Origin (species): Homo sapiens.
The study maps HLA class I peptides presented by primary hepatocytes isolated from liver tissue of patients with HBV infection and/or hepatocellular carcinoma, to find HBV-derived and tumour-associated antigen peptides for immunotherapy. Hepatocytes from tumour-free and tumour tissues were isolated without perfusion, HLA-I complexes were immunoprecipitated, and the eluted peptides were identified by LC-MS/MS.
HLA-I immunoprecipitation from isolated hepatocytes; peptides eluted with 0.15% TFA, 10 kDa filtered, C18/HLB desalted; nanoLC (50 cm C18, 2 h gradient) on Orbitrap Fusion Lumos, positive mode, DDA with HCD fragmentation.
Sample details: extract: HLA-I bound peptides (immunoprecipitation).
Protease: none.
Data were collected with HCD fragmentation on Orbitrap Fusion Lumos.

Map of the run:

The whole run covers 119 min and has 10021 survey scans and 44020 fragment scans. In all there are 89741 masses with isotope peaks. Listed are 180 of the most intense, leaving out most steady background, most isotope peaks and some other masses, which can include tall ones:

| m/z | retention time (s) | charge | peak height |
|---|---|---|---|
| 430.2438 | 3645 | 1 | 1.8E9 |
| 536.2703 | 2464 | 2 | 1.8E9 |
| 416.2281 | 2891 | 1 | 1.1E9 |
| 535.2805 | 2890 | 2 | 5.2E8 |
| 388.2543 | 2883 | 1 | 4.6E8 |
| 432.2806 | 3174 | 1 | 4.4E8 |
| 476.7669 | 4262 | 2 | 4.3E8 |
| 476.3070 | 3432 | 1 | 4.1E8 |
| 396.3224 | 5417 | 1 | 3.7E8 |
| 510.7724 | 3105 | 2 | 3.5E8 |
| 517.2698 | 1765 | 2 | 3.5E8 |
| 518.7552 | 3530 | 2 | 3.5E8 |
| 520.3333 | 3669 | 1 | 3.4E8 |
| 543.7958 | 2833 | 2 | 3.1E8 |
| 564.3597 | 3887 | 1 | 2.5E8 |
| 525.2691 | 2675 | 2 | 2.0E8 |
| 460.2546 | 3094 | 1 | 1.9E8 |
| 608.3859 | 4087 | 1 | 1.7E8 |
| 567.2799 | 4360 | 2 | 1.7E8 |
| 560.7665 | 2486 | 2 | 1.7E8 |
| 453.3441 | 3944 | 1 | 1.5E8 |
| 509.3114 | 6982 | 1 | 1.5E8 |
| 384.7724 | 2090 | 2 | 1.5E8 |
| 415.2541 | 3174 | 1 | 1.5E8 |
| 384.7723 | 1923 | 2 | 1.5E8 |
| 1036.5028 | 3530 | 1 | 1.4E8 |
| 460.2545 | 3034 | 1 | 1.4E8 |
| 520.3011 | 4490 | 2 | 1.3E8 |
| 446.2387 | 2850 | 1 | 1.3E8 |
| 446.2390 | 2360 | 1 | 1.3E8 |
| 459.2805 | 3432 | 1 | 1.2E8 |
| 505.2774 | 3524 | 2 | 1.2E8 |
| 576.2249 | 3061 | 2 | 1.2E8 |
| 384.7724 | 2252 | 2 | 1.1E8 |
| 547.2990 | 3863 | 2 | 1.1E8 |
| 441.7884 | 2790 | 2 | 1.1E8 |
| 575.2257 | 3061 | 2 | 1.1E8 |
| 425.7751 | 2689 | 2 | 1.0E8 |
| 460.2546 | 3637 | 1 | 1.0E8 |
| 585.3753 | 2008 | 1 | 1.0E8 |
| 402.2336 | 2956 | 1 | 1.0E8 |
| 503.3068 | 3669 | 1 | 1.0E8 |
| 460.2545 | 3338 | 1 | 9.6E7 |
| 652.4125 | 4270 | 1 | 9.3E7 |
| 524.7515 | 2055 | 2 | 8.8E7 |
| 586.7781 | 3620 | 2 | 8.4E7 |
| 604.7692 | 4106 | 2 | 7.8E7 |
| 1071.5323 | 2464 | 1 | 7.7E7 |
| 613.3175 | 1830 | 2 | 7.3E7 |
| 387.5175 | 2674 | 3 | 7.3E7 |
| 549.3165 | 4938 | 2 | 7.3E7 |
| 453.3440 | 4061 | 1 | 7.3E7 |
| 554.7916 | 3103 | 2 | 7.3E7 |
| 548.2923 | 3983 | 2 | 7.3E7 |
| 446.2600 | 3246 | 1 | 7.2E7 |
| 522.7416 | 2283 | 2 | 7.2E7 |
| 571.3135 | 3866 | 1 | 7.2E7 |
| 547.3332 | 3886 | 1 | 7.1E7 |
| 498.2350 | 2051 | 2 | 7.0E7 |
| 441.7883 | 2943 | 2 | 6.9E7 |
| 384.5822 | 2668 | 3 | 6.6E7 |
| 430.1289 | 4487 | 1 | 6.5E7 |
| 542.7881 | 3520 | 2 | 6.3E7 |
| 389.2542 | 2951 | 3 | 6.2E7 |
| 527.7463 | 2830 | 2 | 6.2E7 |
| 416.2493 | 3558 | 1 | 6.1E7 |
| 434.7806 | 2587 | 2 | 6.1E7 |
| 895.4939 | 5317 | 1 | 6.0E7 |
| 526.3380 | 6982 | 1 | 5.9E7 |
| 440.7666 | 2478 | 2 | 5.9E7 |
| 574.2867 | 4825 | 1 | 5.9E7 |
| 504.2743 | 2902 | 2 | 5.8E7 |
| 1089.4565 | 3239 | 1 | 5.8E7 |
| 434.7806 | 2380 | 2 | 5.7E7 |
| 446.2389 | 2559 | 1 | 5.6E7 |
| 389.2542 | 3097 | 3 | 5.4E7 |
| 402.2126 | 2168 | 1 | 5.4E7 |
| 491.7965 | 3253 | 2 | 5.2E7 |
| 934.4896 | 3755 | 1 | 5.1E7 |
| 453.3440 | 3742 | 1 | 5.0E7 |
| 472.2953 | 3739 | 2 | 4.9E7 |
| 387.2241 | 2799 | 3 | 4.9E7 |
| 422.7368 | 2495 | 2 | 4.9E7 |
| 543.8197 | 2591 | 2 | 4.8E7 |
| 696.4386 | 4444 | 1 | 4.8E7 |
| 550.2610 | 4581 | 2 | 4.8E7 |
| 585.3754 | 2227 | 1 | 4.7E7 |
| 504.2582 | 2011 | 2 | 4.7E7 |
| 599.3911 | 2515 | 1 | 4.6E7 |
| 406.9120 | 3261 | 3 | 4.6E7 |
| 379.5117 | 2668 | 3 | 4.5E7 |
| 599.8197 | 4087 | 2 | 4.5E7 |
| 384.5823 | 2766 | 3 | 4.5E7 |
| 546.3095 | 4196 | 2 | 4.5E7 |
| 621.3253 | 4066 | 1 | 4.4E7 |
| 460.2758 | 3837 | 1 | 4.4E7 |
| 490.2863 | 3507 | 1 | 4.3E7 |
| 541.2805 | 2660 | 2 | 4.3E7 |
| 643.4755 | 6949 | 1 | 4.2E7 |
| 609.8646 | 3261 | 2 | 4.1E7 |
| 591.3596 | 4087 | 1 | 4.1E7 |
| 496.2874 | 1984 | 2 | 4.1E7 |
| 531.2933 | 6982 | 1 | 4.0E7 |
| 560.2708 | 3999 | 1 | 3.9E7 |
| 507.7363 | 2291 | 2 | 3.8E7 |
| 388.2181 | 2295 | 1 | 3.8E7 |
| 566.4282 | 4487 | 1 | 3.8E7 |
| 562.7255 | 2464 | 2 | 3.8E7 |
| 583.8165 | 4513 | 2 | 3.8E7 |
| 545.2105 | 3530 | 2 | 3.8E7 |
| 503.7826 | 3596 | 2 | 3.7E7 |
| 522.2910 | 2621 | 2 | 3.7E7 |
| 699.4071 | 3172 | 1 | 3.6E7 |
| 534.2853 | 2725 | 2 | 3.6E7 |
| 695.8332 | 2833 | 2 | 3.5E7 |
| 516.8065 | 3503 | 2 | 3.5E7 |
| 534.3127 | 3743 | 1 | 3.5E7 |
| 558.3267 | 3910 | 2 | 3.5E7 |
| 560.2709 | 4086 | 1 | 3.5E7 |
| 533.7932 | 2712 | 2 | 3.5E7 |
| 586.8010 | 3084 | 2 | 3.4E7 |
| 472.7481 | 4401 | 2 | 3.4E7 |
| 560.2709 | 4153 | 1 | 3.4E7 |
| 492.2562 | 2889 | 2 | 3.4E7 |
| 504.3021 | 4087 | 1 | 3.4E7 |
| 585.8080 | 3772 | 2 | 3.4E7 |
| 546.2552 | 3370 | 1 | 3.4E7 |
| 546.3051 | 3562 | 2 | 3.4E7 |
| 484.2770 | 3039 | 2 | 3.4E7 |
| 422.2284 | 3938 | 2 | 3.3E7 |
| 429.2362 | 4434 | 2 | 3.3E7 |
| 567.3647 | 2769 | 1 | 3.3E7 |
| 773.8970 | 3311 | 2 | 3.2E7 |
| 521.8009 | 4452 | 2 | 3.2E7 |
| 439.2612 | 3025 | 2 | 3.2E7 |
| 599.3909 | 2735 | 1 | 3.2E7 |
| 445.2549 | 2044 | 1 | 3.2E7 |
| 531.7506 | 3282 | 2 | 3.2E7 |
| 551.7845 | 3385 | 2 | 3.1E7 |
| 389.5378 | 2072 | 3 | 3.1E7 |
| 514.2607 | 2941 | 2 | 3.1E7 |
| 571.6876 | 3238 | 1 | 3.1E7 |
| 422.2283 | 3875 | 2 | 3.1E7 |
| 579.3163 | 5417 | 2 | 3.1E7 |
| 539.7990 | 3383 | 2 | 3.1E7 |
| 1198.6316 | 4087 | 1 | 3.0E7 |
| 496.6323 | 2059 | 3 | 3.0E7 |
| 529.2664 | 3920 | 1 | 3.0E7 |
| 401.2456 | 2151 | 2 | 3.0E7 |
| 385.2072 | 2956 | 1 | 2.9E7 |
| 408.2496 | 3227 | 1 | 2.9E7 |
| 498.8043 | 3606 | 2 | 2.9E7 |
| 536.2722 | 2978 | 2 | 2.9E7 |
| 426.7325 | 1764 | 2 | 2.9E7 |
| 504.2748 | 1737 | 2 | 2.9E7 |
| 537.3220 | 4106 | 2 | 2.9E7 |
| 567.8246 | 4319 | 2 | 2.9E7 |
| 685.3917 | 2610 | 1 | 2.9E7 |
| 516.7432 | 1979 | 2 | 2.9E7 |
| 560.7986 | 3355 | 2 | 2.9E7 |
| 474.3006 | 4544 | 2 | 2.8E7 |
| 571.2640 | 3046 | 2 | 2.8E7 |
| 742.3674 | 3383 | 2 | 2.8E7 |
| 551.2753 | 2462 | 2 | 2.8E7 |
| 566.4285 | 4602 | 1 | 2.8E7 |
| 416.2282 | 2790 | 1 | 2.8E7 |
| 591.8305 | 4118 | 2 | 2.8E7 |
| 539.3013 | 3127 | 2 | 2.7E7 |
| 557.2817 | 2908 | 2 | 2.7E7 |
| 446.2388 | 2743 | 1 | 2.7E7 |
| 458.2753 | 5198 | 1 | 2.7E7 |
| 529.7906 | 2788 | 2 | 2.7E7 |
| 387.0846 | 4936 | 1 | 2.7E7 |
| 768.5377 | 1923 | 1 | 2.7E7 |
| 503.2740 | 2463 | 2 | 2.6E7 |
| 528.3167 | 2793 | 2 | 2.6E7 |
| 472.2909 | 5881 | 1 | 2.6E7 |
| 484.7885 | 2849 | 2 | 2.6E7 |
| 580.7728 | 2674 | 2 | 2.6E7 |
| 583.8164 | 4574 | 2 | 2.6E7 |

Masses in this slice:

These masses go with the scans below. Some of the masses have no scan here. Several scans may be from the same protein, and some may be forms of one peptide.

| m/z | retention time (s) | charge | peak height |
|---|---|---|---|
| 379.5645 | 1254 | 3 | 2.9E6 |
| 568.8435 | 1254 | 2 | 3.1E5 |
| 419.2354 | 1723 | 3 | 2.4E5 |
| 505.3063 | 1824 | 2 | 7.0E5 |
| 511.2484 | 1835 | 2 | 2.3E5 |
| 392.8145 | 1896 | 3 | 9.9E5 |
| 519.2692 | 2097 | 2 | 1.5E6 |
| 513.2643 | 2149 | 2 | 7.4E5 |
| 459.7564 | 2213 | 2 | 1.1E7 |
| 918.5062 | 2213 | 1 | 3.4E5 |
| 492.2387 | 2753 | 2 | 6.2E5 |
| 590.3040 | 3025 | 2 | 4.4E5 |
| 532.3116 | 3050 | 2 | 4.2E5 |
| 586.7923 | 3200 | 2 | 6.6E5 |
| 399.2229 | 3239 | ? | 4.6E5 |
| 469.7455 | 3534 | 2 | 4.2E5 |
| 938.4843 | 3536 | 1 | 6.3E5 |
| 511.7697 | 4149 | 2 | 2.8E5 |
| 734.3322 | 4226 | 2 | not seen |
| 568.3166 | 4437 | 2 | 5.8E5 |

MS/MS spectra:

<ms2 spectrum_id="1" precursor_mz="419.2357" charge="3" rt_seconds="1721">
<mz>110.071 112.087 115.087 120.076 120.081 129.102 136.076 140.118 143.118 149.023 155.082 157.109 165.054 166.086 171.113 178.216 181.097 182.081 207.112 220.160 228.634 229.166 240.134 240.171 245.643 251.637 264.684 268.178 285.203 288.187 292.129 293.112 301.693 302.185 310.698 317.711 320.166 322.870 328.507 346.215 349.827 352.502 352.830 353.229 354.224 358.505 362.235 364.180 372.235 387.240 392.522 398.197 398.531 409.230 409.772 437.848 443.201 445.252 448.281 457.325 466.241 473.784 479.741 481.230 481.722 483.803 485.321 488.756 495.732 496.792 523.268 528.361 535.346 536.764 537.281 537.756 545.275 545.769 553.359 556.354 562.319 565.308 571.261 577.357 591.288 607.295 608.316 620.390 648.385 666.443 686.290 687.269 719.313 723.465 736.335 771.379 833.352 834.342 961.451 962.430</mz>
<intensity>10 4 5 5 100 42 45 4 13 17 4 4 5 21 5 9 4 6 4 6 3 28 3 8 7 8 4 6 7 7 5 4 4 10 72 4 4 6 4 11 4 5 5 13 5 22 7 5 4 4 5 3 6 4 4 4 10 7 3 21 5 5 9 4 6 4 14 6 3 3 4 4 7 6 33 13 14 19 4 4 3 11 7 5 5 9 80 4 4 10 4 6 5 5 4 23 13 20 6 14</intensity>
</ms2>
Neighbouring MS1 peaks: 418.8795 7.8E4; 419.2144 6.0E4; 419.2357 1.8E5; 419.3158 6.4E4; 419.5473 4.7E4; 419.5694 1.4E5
Best hit: RKSLYAARQY (prob. 99%)
Protein: Deoxynucleoside triphosphate triphosphohydrolase SAMHD1 (SAMHD1, Q9Y3Z3)
Peak annotations: [(182.081, "y_1+"), (466.241, "y_3+"), (537.281, "y_4+"), (608.316, "y_5+"), (771.379, "y_6+"), (285.203, "b_2+"), (372.235, "b_3+"), (485.321, "b_4+"), (648.385, "b_5+"), (473.784, "b_8++"), (292.129, "y_2-H2O+"), (293.112, "y_2-NH3+"), (591.288, "y_5-NH3+"), (268.178, "b_2-NH3+"), (354.224, "b_3-H2O+"), (457.325, "a_4+"), (620.390, "a_5+"), (112.087, "immonium R-NH3"), (136.076, "immonium Y")]

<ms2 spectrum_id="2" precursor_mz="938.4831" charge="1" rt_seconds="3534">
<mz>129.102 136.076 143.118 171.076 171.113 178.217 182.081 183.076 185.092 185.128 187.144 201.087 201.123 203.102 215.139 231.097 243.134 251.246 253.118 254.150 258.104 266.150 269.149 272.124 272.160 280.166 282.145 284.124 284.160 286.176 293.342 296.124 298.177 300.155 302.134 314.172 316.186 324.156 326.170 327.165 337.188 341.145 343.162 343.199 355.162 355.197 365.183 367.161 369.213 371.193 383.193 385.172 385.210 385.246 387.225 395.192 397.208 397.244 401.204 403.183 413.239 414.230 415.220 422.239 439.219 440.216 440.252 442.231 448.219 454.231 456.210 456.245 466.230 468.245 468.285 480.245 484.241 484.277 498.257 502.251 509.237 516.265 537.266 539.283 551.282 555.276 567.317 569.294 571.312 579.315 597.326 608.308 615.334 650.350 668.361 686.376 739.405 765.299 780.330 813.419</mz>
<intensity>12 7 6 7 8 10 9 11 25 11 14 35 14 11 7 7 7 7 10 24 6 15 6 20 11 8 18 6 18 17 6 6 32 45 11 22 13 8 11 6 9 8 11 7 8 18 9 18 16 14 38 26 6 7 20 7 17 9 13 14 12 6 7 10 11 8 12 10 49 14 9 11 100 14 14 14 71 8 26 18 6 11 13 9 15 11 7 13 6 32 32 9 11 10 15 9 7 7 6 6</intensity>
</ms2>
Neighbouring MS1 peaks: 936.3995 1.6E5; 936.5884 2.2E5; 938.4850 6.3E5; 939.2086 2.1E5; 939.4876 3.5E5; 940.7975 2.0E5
Best hit: EAVTTIAAY (prob. 99%)
Protein: Unconventional myosin-Ib (MYO1B, O43795)
Peak annotations: [(182.081, "y_1+"), (253.118, "y_2+"), (324.156, "y_3+"), (201.087, "b_2+"), (300.155, "b_3+"), (401.204, "b_4+"), (502.251, "b_5+"), (615.334, "b_6+"), (686.376, "b_7+"), (383.193, "b_4-H2O+"), (484.241, "b_5-H2O+"), (597.326, "b_6-H2O+"), (668.361, "b_7-H2O+"), (739.405, "b_8-H2O+"), (272.160, "a_3+"), (286.176, "int TIA"), (298.177, "int TTI-H2O"), (316.186, "int TTI"), (387.225, "int TTIA"), (136.076, "immonium Y")]

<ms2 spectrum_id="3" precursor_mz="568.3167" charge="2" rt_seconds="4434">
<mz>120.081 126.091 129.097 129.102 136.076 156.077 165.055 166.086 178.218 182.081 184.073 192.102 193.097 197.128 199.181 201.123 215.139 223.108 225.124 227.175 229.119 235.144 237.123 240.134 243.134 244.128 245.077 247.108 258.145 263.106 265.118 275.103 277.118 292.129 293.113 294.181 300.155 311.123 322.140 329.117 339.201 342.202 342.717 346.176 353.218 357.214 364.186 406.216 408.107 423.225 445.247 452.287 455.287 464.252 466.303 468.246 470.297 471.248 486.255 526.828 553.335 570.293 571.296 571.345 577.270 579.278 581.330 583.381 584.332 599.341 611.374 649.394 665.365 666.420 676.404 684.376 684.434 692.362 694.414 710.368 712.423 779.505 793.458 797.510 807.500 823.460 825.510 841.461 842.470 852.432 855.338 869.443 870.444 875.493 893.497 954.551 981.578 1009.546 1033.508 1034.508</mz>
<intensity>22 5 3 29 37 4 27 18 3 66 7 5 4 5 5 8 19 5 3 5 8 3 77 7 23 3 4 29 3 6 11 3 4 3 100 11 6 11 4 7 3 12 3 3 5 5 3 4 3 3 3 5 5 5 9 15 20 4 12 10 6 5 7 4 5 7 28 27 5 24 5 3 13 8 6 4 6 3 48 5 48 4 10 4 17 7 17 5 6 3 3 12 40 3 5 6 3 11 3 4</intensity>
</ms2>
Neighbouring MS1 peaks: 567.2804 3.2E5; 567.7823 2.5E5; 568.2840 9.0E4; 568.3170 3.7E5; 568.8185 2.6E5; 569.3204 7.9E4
Best hit: unassigned

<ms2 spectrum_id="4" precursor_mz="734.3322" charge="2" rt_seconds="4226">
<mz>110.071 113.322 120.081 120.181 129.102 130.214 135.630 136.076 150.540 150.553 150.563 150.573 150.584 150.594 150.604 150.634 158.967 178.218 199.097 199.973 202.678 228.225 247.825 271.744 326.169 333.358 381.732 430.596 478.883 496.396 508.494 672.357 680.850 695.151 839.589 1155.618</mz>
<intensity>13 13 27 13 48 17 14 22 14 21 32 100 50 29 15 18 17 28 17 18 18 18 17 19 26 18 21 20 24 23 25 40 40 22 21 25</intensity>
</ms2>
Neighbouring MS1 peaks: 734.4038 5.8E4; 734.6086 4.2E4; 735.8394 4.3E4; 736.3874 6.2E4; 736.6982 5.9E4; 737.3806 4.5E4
Best hit: unidentified

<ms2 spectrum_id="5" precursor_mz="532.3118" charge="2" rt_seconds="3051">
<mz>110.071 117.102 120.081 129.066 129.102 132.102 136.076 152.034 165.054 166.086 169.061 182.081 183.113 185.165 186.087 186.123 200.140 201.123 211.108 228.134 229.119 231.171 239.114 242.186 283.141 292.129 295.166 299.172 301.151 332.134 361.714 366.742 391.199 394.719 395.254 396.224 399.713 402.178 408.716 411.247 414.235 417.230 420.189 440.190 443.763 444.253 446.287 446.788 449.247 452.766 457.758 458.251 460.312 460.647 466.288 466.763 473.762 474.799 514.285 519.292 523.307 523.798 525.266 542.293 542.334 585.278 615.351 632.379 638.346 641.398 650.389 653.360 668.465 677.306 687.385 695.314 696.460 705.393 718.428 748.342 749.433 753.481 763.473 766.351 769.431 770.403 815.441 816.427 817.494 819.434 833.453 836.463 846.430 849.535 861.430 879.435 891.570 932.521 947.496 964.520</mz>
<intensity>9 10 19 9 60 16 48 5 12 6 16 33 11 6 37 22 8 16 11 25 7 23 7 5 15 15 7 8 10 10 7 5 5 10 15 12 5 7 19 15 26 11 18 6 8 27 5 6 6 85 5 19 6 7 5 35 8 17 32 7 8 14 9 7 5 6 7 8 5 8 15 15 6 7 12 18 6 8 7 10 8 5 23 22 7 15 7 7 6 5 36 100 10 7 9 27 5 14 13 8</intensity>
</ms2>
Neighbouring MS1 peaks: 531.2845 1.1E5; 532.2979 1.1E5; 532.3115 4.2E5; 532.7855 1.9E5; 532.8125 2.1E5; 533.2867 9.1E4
Best hit: DGKLKYQVL (prob. 99%)
Protein: Prostaglandin G/H synthase 1 (PTGS1, P23219)
Peak annotations: [(132.102, "y_1+"), (231.171, "y_2+"), (650.389, "y_5+"), (763.473, "y_6+"), (891.570, "y_7+"), (446.287, "y_7++"), (474.799, "y_8++"), (301.151, "b_3+"), (414.235, "b_4+"), (542.334, "b_5+"), (705.393, "b_6+"), (833.453, "b_7+"), (417.230, "b_7++"), (932.521, "b_8+"), (466.763, "b_8++"), (466.288, "y_8-NH3++"), (283.141, "b_3-H2O+"), (396.224, "b_4-H2O+"), (687.385, "b_6-H2O+"), (815.441, "b_7-H2O+"), (816.427, "b_7-NH3+"), (408.716, "b_7-NH3++"), (457.758, "b_8-H2O++"), (458.251, "b_8-NH3++"), (523.307, "parent-H2O++"), (523.798, "parent-NH3++"), (391.199, "int YQV"), (519.292, "int KYQV"), (136.076, "immonium Y")]
Likely co-fragmented peptide: VQSNARLLY [z=2] - y_1+ 182.081, b_2+ 228.134, y_2+ 295.166, y_6+ 749.433, b_7+ 769.431, y_7+ 836.463, y_8+ 964.520

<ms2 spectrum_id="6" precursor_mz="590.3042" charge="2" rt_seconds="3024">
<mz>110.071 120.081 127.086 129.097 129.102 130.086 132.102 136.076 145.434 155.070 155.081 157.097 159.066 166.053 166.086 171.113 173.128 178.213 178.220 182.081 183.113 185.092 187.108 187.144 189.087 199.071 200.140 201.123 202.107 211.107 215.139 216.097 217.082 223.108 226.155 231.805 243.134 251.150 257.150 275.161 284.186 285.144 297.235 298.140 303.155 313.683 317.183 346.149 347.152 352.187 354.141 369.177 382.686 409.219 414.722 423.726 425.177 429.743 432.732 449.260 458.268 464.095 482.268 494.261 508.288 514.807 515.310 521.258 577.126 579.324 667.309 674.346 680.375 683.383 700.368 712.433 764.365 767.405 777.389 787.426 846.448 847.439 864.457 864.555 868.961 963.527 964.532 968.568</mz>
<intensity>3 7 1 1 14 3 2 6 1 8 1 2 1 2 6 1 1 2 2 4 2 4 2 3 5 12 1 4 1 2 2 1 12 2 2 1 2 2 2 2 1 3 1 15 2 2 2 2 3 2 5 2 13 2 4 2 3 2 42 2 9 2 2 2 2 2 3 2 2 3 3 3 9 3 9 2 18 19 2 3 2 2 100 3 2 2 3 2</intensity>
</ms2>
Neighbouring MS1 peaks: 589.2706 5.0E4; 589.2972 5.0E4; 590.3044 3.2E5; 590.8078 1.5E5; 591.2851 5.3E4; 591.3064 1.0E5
Best hit: DTVPSTARIGY (prob. 99%)
Protein: Transmembrane protein 176B (TMEM176B, Q3YBM2)
Peak annotations: [(182.081, "y_1+"), (352.187, "y_3+"), (508.288, "y_4+"), (579.324, "y_5+"), (680.375, "y_6+"), (767.405, "y_7+"), (864.457, "y_8+"), (432.732, "y_8++"), (963.527, "y_9+"), (482.268, "y_9++"), (217.082, "b_2+"), (846.448, "y_8-H2O+"), (847.439, "y_8-NH3+"), (423.726, "y_8-H2O++"), (199.071, "b_2-H2O+"), (298.140, "b_3-H2O+"), (189.087, "a_2+"), (157.097, "int PS-CO"), (171.113, "int IG"), (173.128, "int TV-CO"), (183.113, "int TV-H2O"), (185.092, "int PS"), (201.123, "int TV"), (136.076, "immonium Y"), (964.532, "y_9+ iso1")]

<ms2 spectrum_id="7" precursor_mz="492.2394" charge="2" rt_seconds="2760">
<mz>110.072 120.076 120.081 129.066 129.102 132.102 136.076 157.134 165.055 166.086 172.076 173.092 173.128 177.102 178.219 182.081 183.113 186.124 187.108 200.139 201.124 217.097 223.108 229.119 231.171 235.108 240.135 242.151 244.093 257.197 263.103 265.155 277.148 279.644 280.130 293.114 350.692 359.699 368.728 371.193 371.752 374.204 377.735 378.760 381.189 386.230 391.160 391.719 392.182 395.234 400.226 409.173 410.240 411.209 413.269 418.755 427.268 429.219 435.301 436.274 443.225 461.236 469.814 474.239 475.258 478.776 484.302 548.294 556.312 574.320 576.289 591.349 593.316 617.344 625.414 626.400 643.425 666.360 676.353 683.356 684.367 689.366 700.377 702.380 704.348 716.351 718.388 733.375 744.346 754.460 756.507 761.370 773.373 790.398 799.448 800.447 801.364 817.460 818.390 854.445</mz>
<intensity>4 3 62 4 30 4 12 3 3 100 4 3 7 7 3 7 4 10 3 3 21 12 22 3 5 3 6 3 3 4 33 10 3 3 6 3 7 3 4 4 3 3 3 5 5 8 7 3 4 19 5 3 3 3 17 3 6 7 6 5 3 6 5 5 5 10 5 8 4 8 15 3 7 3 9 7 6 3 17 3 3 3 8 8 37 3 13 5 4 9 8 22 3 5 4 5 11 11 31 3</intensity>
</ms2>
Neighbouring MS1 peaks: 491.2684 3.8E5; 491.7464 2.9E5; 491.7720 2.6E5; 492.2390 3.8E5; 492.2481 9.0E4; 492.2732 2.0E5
Best hit: RQGSFQGGF (prob. 99%)
Protein: Complement C4-A (C4A, P0C0L4) (or a close relative)
Peak annotations: [(166.086, "y_1+"), (223.108, "y_2+"), (280.130, "y_3+"), (429.219, "b_4+"), (576.289, "b_5+"), (704.348, "b_6+"), (761.370, "b_7+"), (381.189, "b_7++"), (818.390, "b_8+"), (391.160, "y_4-NH3+"), (411.209, "b_4-H2O+"), (279.644, "b_5-H2O++"), (744.346, "b_7-NH3+"), (801.364, "b_8-NH3+"), (548.294, "a_5+"), (676.353, "a_6+"), (733.375, "a_7+"), (790.398, "a_8+"), (120.081, "immonium F")]

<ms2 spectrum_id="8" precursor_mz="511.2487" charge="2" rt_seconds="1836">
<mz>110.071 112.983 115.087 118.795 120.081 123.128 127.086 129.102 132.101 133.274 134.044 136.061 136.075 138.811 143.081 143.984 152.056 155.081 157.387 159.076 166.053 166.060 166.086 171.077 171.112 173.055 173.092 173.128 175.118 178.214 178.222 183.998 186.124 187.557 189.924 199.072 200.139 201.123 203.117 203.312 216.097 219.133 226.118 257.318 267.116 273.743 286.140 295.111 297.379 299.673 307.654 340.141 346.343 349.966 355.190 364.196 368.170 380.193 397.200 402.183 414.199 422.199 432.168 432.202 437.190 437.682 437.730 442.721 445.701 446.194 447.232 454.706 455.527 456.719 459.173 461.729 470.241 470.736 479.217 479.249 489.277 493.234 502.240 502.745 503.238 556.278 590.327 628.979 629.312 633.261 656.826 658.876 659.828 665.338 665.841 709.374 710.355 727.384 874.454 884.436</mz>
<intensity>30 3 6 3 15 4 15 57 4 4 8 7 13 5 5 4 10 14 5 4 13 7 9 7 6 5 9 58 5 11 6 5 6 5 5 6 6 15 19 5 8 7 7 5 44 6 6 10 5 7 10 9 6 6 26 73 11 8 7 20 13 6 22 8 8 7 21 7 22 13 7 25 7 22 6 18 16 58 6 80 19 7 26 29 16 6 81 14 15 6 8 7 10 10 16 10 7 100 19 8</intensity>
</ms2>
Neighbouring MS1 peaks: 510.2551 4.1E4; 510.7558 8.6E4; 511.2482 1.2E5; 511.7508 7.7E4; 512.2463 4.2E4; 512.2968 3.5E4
Best hit: M(+15.99)FHTRNSL (prob. 99%)
Protein: Deoxynucleoside triphosphate triphosphohydrolase SAMHD1 (SAMHD1, Q9Y3Z3)
Peak annotations: [(132.101, "y_1+"), (219.133, "y_2+"), (489.277, "y_4+"), (590.327, "y_5+"), (727.384, "y_6+"), (364.196, "y_6++"), (874.454, "y_7+"), (437.730, "y_7++"), (295.111, "b_2+"), (432.168, "b_3+"), (267.116, "b_4++"), (402.183, "b_6++"), (445.701, "b_7++"), (201.123, "y_2-H2O+"), (709.374, "y_6-H2O+"), (710.355, "y_6-NH3+"), (355.190, "y_6-H2O++"), (368.170, "b_3-CH4SO+"), (437.190, "b_7-NH3++"), (479.249, "parent-CH4SO++"), (502.240, "parent-H2O++"), (110.071, "immonium H"), (120.081, "immonium F"), (502.745, "parent-H2O++ iso1")]

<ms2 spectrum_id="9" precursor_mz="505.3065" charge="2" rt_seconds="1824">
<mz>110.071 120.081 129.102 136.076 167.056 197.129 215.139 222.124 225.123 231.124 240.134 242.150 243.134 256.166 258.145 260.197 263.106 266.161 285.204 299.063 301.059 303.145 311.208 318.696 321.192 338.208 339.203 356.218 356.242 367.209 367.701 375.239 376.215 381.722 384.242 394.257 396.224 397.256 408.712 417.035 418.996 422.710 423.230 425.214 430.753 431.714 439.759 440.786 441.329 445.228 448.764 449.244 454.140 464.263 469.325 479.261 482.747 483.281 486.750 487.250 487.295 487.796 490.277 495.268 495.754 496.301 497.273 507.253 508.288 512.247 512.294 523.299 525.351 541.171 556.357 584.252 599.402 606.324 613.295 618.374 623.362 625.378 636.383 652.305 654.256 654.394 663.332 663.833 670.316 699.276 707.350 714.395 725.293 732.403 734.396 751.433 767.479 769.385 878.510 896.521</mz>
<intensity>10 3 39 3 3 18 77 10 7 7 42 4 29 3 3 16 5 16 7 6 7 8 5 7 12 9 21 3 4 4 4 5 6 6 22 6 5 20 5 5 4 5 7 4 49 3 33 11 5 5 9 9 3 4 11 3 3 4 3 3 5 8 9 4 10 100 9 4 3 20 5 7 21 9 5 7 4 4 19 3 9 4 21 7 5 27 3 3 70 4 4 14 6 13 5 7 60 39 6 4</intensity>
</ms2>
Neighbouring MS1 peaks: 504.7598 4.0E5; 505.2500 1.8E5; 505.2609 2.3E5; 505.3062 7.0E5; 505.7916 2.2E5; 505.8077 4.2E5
Best hit: EILEKHKL (prob. 99%)
Protein: Tetratricopeptide repeat protein 17 (TTC17, Q96AE7)
Peak annotations: [(260.197, "y_2+"), (397.256, "y_3+"), (525.351, "y_4+"), (654.394, "y_5+"), (767.479, "y_6+"), (384.242, "y_6++"), (440.786, "y_7++"), (243.134, "b_2+"), (356.218, "b_3+"), (878.510, "b_7+"), (439.759, "b_7++"), (636.383, "y_5-H2O+"), (318.696, "y_5-H2O++"), (375.239, "y_6-H2O++"), (225.123, "b_2-H2O+"), (338.208, "b_3-H2O+"), (732.403, "b_6-H2O+"), (430.753, "b_7-H2O++"), (215.139, "a_2+"), (496.301, "parent-H2O++"), (240.134, "int EK-H2O"), (258.145, "int EK"), (266.161, "int KH"), (394.257, "int KHK"), (508.288, "int LEKH"), (523.299, "int EKHK"), (110.071, "immonium H")]

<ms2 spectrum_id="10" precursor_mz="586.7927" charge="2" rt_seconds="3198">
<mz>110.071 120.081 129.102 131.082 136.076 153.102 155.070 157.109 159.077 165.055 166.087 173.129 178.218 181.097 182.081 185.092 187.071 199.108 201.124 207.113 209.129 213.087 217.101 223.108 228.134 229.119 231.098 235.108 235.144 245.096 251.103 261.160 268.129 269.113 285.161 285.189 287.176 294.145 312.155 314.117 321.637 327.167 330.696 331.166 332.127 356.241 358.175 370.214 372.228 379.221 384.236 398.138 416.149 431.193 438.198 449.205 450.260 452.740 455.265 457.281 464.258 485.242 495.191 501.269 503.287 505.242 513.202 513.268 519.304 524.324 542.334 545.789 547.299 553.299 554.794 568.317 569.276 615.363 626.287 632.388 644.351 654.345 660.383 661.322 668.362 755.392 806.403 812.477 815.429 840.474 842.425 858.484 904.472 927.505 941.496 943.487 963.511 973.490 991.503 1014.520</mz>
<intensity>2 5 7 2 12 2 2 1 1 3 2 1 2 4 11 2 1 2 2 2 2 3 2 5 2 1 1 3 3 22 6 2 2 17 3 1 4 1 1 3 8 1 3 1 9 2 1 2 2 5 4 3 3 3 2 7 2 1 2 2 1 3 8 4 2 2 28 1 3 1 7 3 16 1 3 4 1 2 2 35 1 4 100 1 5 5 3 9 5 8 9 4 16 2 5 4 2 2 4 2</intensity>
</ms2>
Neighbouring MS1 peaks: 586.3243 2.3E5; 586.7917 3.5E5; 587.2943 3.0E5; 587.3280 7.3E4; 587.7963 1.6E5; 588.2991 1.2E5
Best hit: RQVYLPM(+15.99)SY (prob. 99%)
Protein: Lanosterol synthase (LSS, P48449)
Peak annotations: [(182.081, "y_1+"), (269.113, "y_2+"), (416.149, "y_3+"), (513.202, "y_4+"), (626.287, "y_5+"), (384.236, "b_3+"), (547.299, "b_4+"), (660.383, "b_5+"), (330.696, "b_5++"), (379.221, "b_6++"), (904.472, "b_7+"), (452.740, "b_7++"), (991.503, "b_8+"), (251.103, "y_2-H2O+"), (398.138, "y_3-H2O+"), (449.205, "y_4-CH4SO+"), (495.191, "y_4-H2O+"), (370.214, "b_6-H2O++"), (840.474, "b_7-CH4SO+"), (927.505, "b_8-CH4SO+"), (973.490, "b_8-H2O+"), (356.241, "a_3+"), (519.304, "a_4+"), (632.388, "a_5+"), (963.511, "a_8+"), (554.794, "parent-CH4SO++"), (217.101, "int PM(+15.99)-CO"), (228.134, "int QV"), (245.096, "int PM(+15.99)"), (314.117, "int PM(+15.99)S-H2O"), (332.127, "int PM(+15.99)S"), (136.076, "immonium Y")]

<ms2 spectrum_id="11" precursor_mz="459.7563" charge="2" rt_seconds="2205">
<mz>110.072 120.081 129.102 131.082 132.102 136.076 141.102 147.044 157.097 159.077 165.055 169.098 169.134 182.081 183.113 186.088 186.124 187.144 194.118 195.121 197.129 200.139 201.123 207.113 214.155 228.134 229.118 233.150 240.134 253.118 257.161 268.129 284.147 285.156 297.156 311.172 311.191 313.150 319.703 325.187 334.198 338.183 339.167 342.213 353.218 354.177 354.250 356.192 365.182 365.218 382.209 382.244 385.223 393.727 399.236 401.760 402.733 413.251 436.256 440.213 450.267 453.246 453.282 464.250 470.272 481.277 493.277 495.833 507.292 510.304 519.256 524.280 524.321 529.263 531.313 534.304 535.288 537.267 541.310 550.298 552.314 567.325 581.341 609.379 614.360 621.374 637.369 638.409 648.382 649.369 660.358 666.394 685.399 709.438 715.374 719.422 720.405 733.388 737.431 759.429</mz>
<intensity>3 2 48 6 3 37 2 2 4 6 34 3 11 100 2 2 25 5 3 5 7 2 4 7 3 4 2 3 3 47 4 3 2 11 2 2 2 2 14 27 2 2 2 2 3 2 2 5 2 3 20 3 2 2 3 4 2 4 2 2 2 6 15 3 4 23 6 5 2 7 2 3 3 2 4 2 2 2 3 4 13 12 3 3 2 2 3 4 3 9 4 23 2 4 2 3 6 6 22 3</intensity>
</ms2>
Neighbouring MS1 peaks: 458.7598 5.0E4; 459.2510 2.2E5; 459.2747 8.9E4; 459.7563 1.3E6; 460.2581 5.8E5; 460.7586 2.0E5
Best hit: GKPVQGVAY (prob. 99%)
Protein: Complement C4-A (C4A, P0C0L4) (or a close relative)
Peak annotations: [(182.081, "y_1+"), (253.118, "y_2+"), (537.267, "y_5+"), (733.388, "y_7+"), (186.124, "b_2+"), (382.244, "b_4+"), (510.304, "b_5+"), (567.325, "b_6+"), (666.394, "b_7+"), (737.431, "b_8+"), (169.098, "b_2-NH3+"), (365.218, "b_4-NH3+"), (183.113, "b_4-NH3++"), (493.277, "b_5-NH3+"), (550.298, "b_6-NH3+"), (648.382, "b_7-H2O+"), (649.369, "b_7-NH3+"), (325.187, "b_7-NH3++"), (719.422, "b_8-H2O+"), (720.405, "b_8-NH3+"), (354.250, "a_4+"), (709.438, "a_8+"), (129.102, "int GV-CO"), (157.097, "int GV"), (169.134, "int PV-CO"), (186.088, "int QG"), (197.129, "int PV"), (200.139, "int VQ-CO"), (228.134, "int VQ"), (285.156, "int VQG"), (356.192, "int QGVA"), (382.209, "int PVQG"), (453.282, "int KPVQ"), (481.277, "int PVQGV"), (552.314, "int PVQGVA"), (136.076, "immonium Y")]

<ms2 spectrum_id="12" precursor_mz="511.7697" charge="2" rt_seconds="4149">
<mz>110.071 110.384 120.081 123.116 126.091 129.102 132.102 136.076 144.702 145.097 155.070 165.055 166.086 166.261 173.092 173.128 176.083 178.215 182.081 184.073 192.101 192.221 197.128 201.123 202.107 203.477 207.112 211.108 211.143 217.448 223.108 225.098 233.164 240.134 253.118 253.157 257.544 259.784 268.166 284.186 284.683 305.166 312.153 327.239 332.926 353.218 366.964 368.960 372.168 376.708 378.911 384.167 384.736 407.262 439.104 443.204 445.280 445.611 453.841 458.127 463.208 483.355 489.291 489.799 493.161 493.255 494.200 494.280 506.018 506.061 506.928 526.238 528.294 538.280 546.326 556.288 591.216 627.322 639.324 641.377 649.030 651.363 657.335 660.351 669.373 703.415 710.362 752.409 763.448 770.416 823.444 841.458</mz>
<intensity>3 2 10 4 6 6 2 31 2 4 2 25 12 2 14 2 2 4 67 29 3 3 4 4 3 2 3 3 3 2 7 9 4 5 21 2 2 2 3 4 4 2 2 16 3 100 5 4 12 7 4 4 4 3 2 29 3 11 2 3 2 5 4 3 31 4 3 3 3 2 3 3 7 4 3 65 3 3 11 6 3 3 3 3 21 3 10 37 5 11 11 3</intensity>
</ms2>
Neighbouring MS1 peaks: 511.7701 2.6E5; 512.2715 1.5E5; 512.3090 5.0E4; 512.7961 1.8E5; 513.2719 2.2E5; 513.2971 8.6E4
Best hit: SHFALITAY (prob. 99%)
Protein: TANK-binding kinase 1-binding protein 1 (TBKBP1, A7MCY6)
Peak annotations: [(182.081, "y_1+"), (253.118, "y_2+"), (225.098, "b_2+"), (372.168, "b_3+"), (443.204, "b_4+"), (556.288, "b_5+"), (669.373, "b_6+"), (770.416, "b_7+"), (841.458, "b_8+"), (538.280, "b_5-H2O+"), (752.409, "b_7-H2O+"), (376.708, "b_7-H2O++"), (823.444, "b_8-H2O+"), (528.294, "a_5+"), (641.377, "a_6+"), (145.097, "int TA-CO"), (173.092, "int TA"), (445.280, "int FALI"), (110.071, "immonium H"), (120.081, "immonium F"), (136.076, "immonium Y")]

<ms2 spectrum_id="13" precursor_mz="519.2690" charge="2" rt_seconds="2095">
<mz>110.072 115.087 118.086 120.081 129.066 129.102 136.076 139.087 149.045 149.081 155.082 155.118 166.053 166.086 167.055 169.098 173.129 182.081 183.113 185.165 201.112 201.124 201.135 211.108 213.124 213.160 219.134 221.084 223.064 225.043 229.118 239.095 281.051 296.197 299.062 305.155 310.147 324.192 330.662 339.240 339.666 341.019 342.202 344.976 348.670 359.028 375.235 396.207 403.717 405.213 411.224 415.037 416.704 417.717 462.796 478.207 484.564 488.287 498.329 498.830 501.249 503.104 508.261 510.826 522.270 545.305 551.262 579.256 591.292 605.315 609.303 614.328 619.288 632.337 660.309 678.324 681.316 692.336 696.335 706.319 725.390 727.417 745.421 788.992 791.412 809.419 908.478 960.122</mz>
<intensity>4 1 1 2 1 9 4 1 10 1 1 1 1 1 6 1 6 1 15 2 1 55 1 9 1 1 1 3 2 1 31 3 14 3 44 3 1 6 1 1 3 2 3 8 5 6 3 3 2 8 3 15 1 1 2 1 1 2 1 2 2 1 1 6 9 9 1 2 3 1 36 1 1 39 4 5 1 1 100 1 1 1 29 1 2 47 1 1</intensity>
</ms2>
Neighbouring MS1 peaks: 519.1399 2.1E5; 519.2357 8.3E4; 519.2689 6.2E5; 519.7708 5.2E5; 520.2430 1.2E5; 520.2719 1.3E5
Best hit: EVISSM(+15.99)RTV (prob. 99%)
Protein: Bile salt export pump (ABCB11, O95342)
Peak annotations: [(118.086, "y_1+"), (219.134, "y_2+"), (375.235, "y_3+"), (522.270, "y_4+"), (609.303, "y_5+"), (305.155, "y_5++"), (696.335, "y_6+"), (348.670, "y_6++"), (809.419, "y_7+"), (405.213, "y_7++"), (229.118, "b_2+"), (342.202, "b_3+"), (545.305, "y_5-CH4SO+"), (591.292, "y_5-H2O+"), (632.337, "y_6-CH4SO+"), (678.324, "y_6-H2O+"), (339.666, "y_6-H2O++"), (745.421, "y_7-CH4SO+"), (791.412, "y_7-H2O+"), (396.207, "y_7-H2O++"), (211.108, "b_2-H2O+"), (324.192, "b_3-H2O+"), (411.224, "b_4-H2O+"), (201.124, "a_2+"), (185.165, "int VI-CO"), (213.160, "int VI"), (478.207, "int SSM(+15.99)R")]

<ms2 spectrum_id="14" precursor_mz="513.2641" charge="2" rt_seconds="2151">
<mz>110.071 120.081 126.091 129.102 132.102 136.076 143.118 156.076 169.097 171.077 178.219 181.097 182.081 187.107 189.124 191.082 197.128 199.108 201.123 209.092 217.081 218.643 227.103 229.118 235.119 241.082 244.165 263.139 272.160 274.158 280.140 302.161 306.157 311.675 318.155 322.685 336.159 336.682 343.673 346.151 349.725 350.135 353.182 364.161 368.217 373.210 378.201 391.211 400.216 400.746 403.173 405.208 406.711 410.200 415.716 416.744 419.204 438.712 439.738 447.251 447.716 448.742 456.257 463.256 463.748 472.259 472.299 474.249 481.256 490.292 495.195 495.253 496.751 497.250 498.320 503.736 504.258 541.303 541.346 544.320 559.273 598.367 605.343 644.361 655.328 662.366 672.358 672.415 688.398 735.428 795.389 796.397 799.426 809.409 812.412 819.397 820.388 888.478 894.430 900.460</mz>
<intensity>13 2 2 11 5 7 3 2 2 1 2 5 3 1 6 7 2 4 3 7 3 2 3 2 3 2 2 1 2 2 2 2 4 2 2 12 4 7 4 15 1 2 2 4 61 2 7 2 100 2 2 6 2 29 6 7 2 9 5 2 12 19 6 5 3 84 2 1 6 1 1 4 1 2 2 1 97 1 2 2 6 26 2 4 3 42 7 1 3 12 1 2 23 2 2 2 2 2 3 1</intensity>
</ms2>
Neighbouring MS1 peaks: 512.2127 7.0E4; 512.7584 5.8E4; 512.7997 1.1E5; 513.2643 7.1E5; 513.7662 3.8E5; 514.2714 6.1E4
Best hit: EPHGRIM(+15.99)GL (prob. 99%)
Protein: Serine hydroxymethyltransferase, cytosolic (SHMT1, P34896)
Peak annotations: [(132.102, "y_1+"), (189.124, "y_2+"), (336.159, "y_3+"), (605.343, "y_5+"), (662.366, "y_6+"), (799.426, "y_7+"), (400.216, "y_7++"), (448.742, "y_8++"), (227.103, "b_2+"), (364.161, "b_3+"), (419.204, "b_7++"), (894.430, "b_8+"), (447.716, "b_8++"), (272.160, "y_3-CH4SO+"), (541.346, "y_5-CH4SO+"), (598.367, "y_6-CH4SO+"), (735.428, "y_7-CH4SO+"), (368.217, "y_7-CH4SO++"), (416.744, "y_8-CH4SO++"), (209.092, "b_2-H2O+"), (346.151, "b_3-H2O+"), (403.173, "b_4-H2O+"), (559.273, "b_5-H2O+"), (280.140, "b_5-H2O++"), (672.358, "b_6-H2O+"), (336.682, "b_6-H2O++"), (819.397, "b_7-H2O+"), (410.200, "b_7-H2O++"), (438.712, "b_8-H2O++"), (199.108, "a_2+"), (504.258, "parent-H2O++"), (235.119, "int PH"), (474.249, "int GRIM(+15.99)"), (110.071, "immonium H")]

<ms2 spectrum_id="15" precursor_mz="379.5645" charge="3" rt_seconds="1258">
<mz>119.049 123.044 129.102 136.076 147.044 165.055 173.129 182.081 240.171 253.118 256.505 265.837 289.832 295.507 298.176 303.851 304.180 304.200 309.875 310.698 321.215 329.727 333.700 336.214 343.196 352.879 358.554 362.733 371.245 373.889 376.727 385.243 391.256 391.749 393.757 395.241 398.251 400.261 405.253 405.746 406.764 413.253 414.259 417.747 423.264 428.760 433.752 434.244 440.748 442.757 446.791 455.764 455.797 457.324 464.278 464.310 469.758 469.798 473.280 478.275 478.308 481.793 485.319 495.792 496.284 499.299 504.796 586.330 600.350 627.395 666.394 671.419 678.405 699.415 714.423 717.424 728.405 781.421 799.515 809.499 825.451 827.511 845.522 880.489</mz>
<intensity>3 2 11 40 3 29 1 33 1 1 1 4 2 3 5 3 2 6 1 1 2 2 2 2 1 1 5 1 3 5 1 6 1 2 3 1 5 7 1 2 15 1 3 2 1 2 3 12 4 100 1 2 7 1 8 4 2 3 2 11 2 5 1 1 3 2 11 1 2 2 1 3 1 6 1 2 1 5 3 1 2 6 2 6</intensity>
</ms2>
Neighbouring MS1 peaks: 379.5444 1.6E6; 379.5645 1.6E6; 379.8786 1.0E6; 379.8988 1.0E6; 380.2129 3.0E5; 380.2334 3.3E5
Best hit: KKVDRKSLY (prob. 99%)
Protein: Deoxynucleoside triphosphate triphosphohydrolase SAMHD1 (SAMHD1, Q9Y3Z3)
Peak annotations: [(182.081, "y_1+"), (666.394, "y_5+"), (333.700, "y_5++"), (781.421, "y_6+"), (880.489, "y_7+"), (440.748, "y_7++"), (504.796, "y_8++"), (129.102, "b_2++"), (627.395, "b_5+"), (478.308, "b_8++"), (495.792, "y_8-H2O++"), (496.284, "y_8-NH3++"), (240.171, "b_2-NH3+"), (413.253, "b_7-NH3++"), (469.798, "b_8-NH3++"), (373.889, "parent-NH3+++"), (343.196, "int KVD"), (485.319, "int RKSL"), (499.299, "int KVDR"), (136.076, "immonium Y")]

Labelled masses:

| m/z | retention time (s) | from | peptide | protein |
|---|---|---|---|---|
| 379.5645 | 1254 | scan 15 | KKVDRKSLY | SAMHD1 |
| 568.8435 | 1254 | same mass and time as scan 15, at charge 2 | KKVDRKSLY | SAMHD1 |
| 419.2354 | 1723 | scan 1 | RKSLYAARQY | SAMHD1 |
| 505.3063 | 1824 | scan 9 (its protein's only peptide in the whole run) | EILEKHKL | TTC17 (rests on one peptide) |
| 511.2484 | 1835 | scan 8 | M(+15.99)FHTRNSL | SAMHD1 |
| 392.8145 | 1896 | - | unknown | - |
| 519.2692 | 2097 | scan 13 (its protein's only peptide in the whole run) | EVISSM(+15.99)RTV | ABCB11 (rests on one peptide) |
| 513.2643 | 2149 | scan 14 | EPHGRIM(+15.99)GL | SHMT1 |
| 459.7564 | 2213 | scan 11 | GKPVQGVAY | C4A (or a close relative) |
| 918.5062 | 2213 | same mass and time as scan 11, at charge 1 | GKPVQGVAY | C4A (or a close relative) |
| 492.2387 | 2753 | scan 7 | RQGSFQGGF | C4A (or a close relative) |
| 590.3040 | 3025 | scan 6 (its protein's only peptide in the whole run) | DTVPSTARIGY | TMEM176B (rests on one peptide) |
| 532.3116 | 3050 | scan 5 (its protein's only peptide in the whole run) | DGKLKYQVL | PTGS1 (rests on one peptide) |
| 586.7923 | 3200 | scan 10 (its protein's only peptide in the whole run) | RQVYLPM(+15.99)SY | LSS (rests on one peptide) |
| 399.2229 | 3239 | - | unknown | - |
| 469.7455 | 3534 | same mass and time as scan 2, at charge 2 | EAVTTIAAY | MYO1B |
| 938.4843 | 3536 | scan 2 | EAVTTIAAY | MYO1B |
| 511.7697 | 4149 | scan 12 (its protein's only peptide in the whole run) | SHFALITAY | TBKBP1 (rests on one peptide) |
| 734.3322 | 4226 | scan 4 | unknown | - |
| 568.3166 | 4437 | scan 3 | unknown | - |

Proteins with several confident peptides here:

- Scans 1, 8 and 15: 3 peptides of Deoxynucleoside triphosphate triphosphohydrolase SAMHD1 (SAMHD1, Q9Y3Z3). These scans cover residues 362-369 and 555-568 of its 626 residues.
- Scans 7 and 11: 2 peptides of Complement C4-A (C4A, P0C0L4). These scans cover residues 273-281 and 1291-1299 of its 1744 residues. Each could also come from a close relative.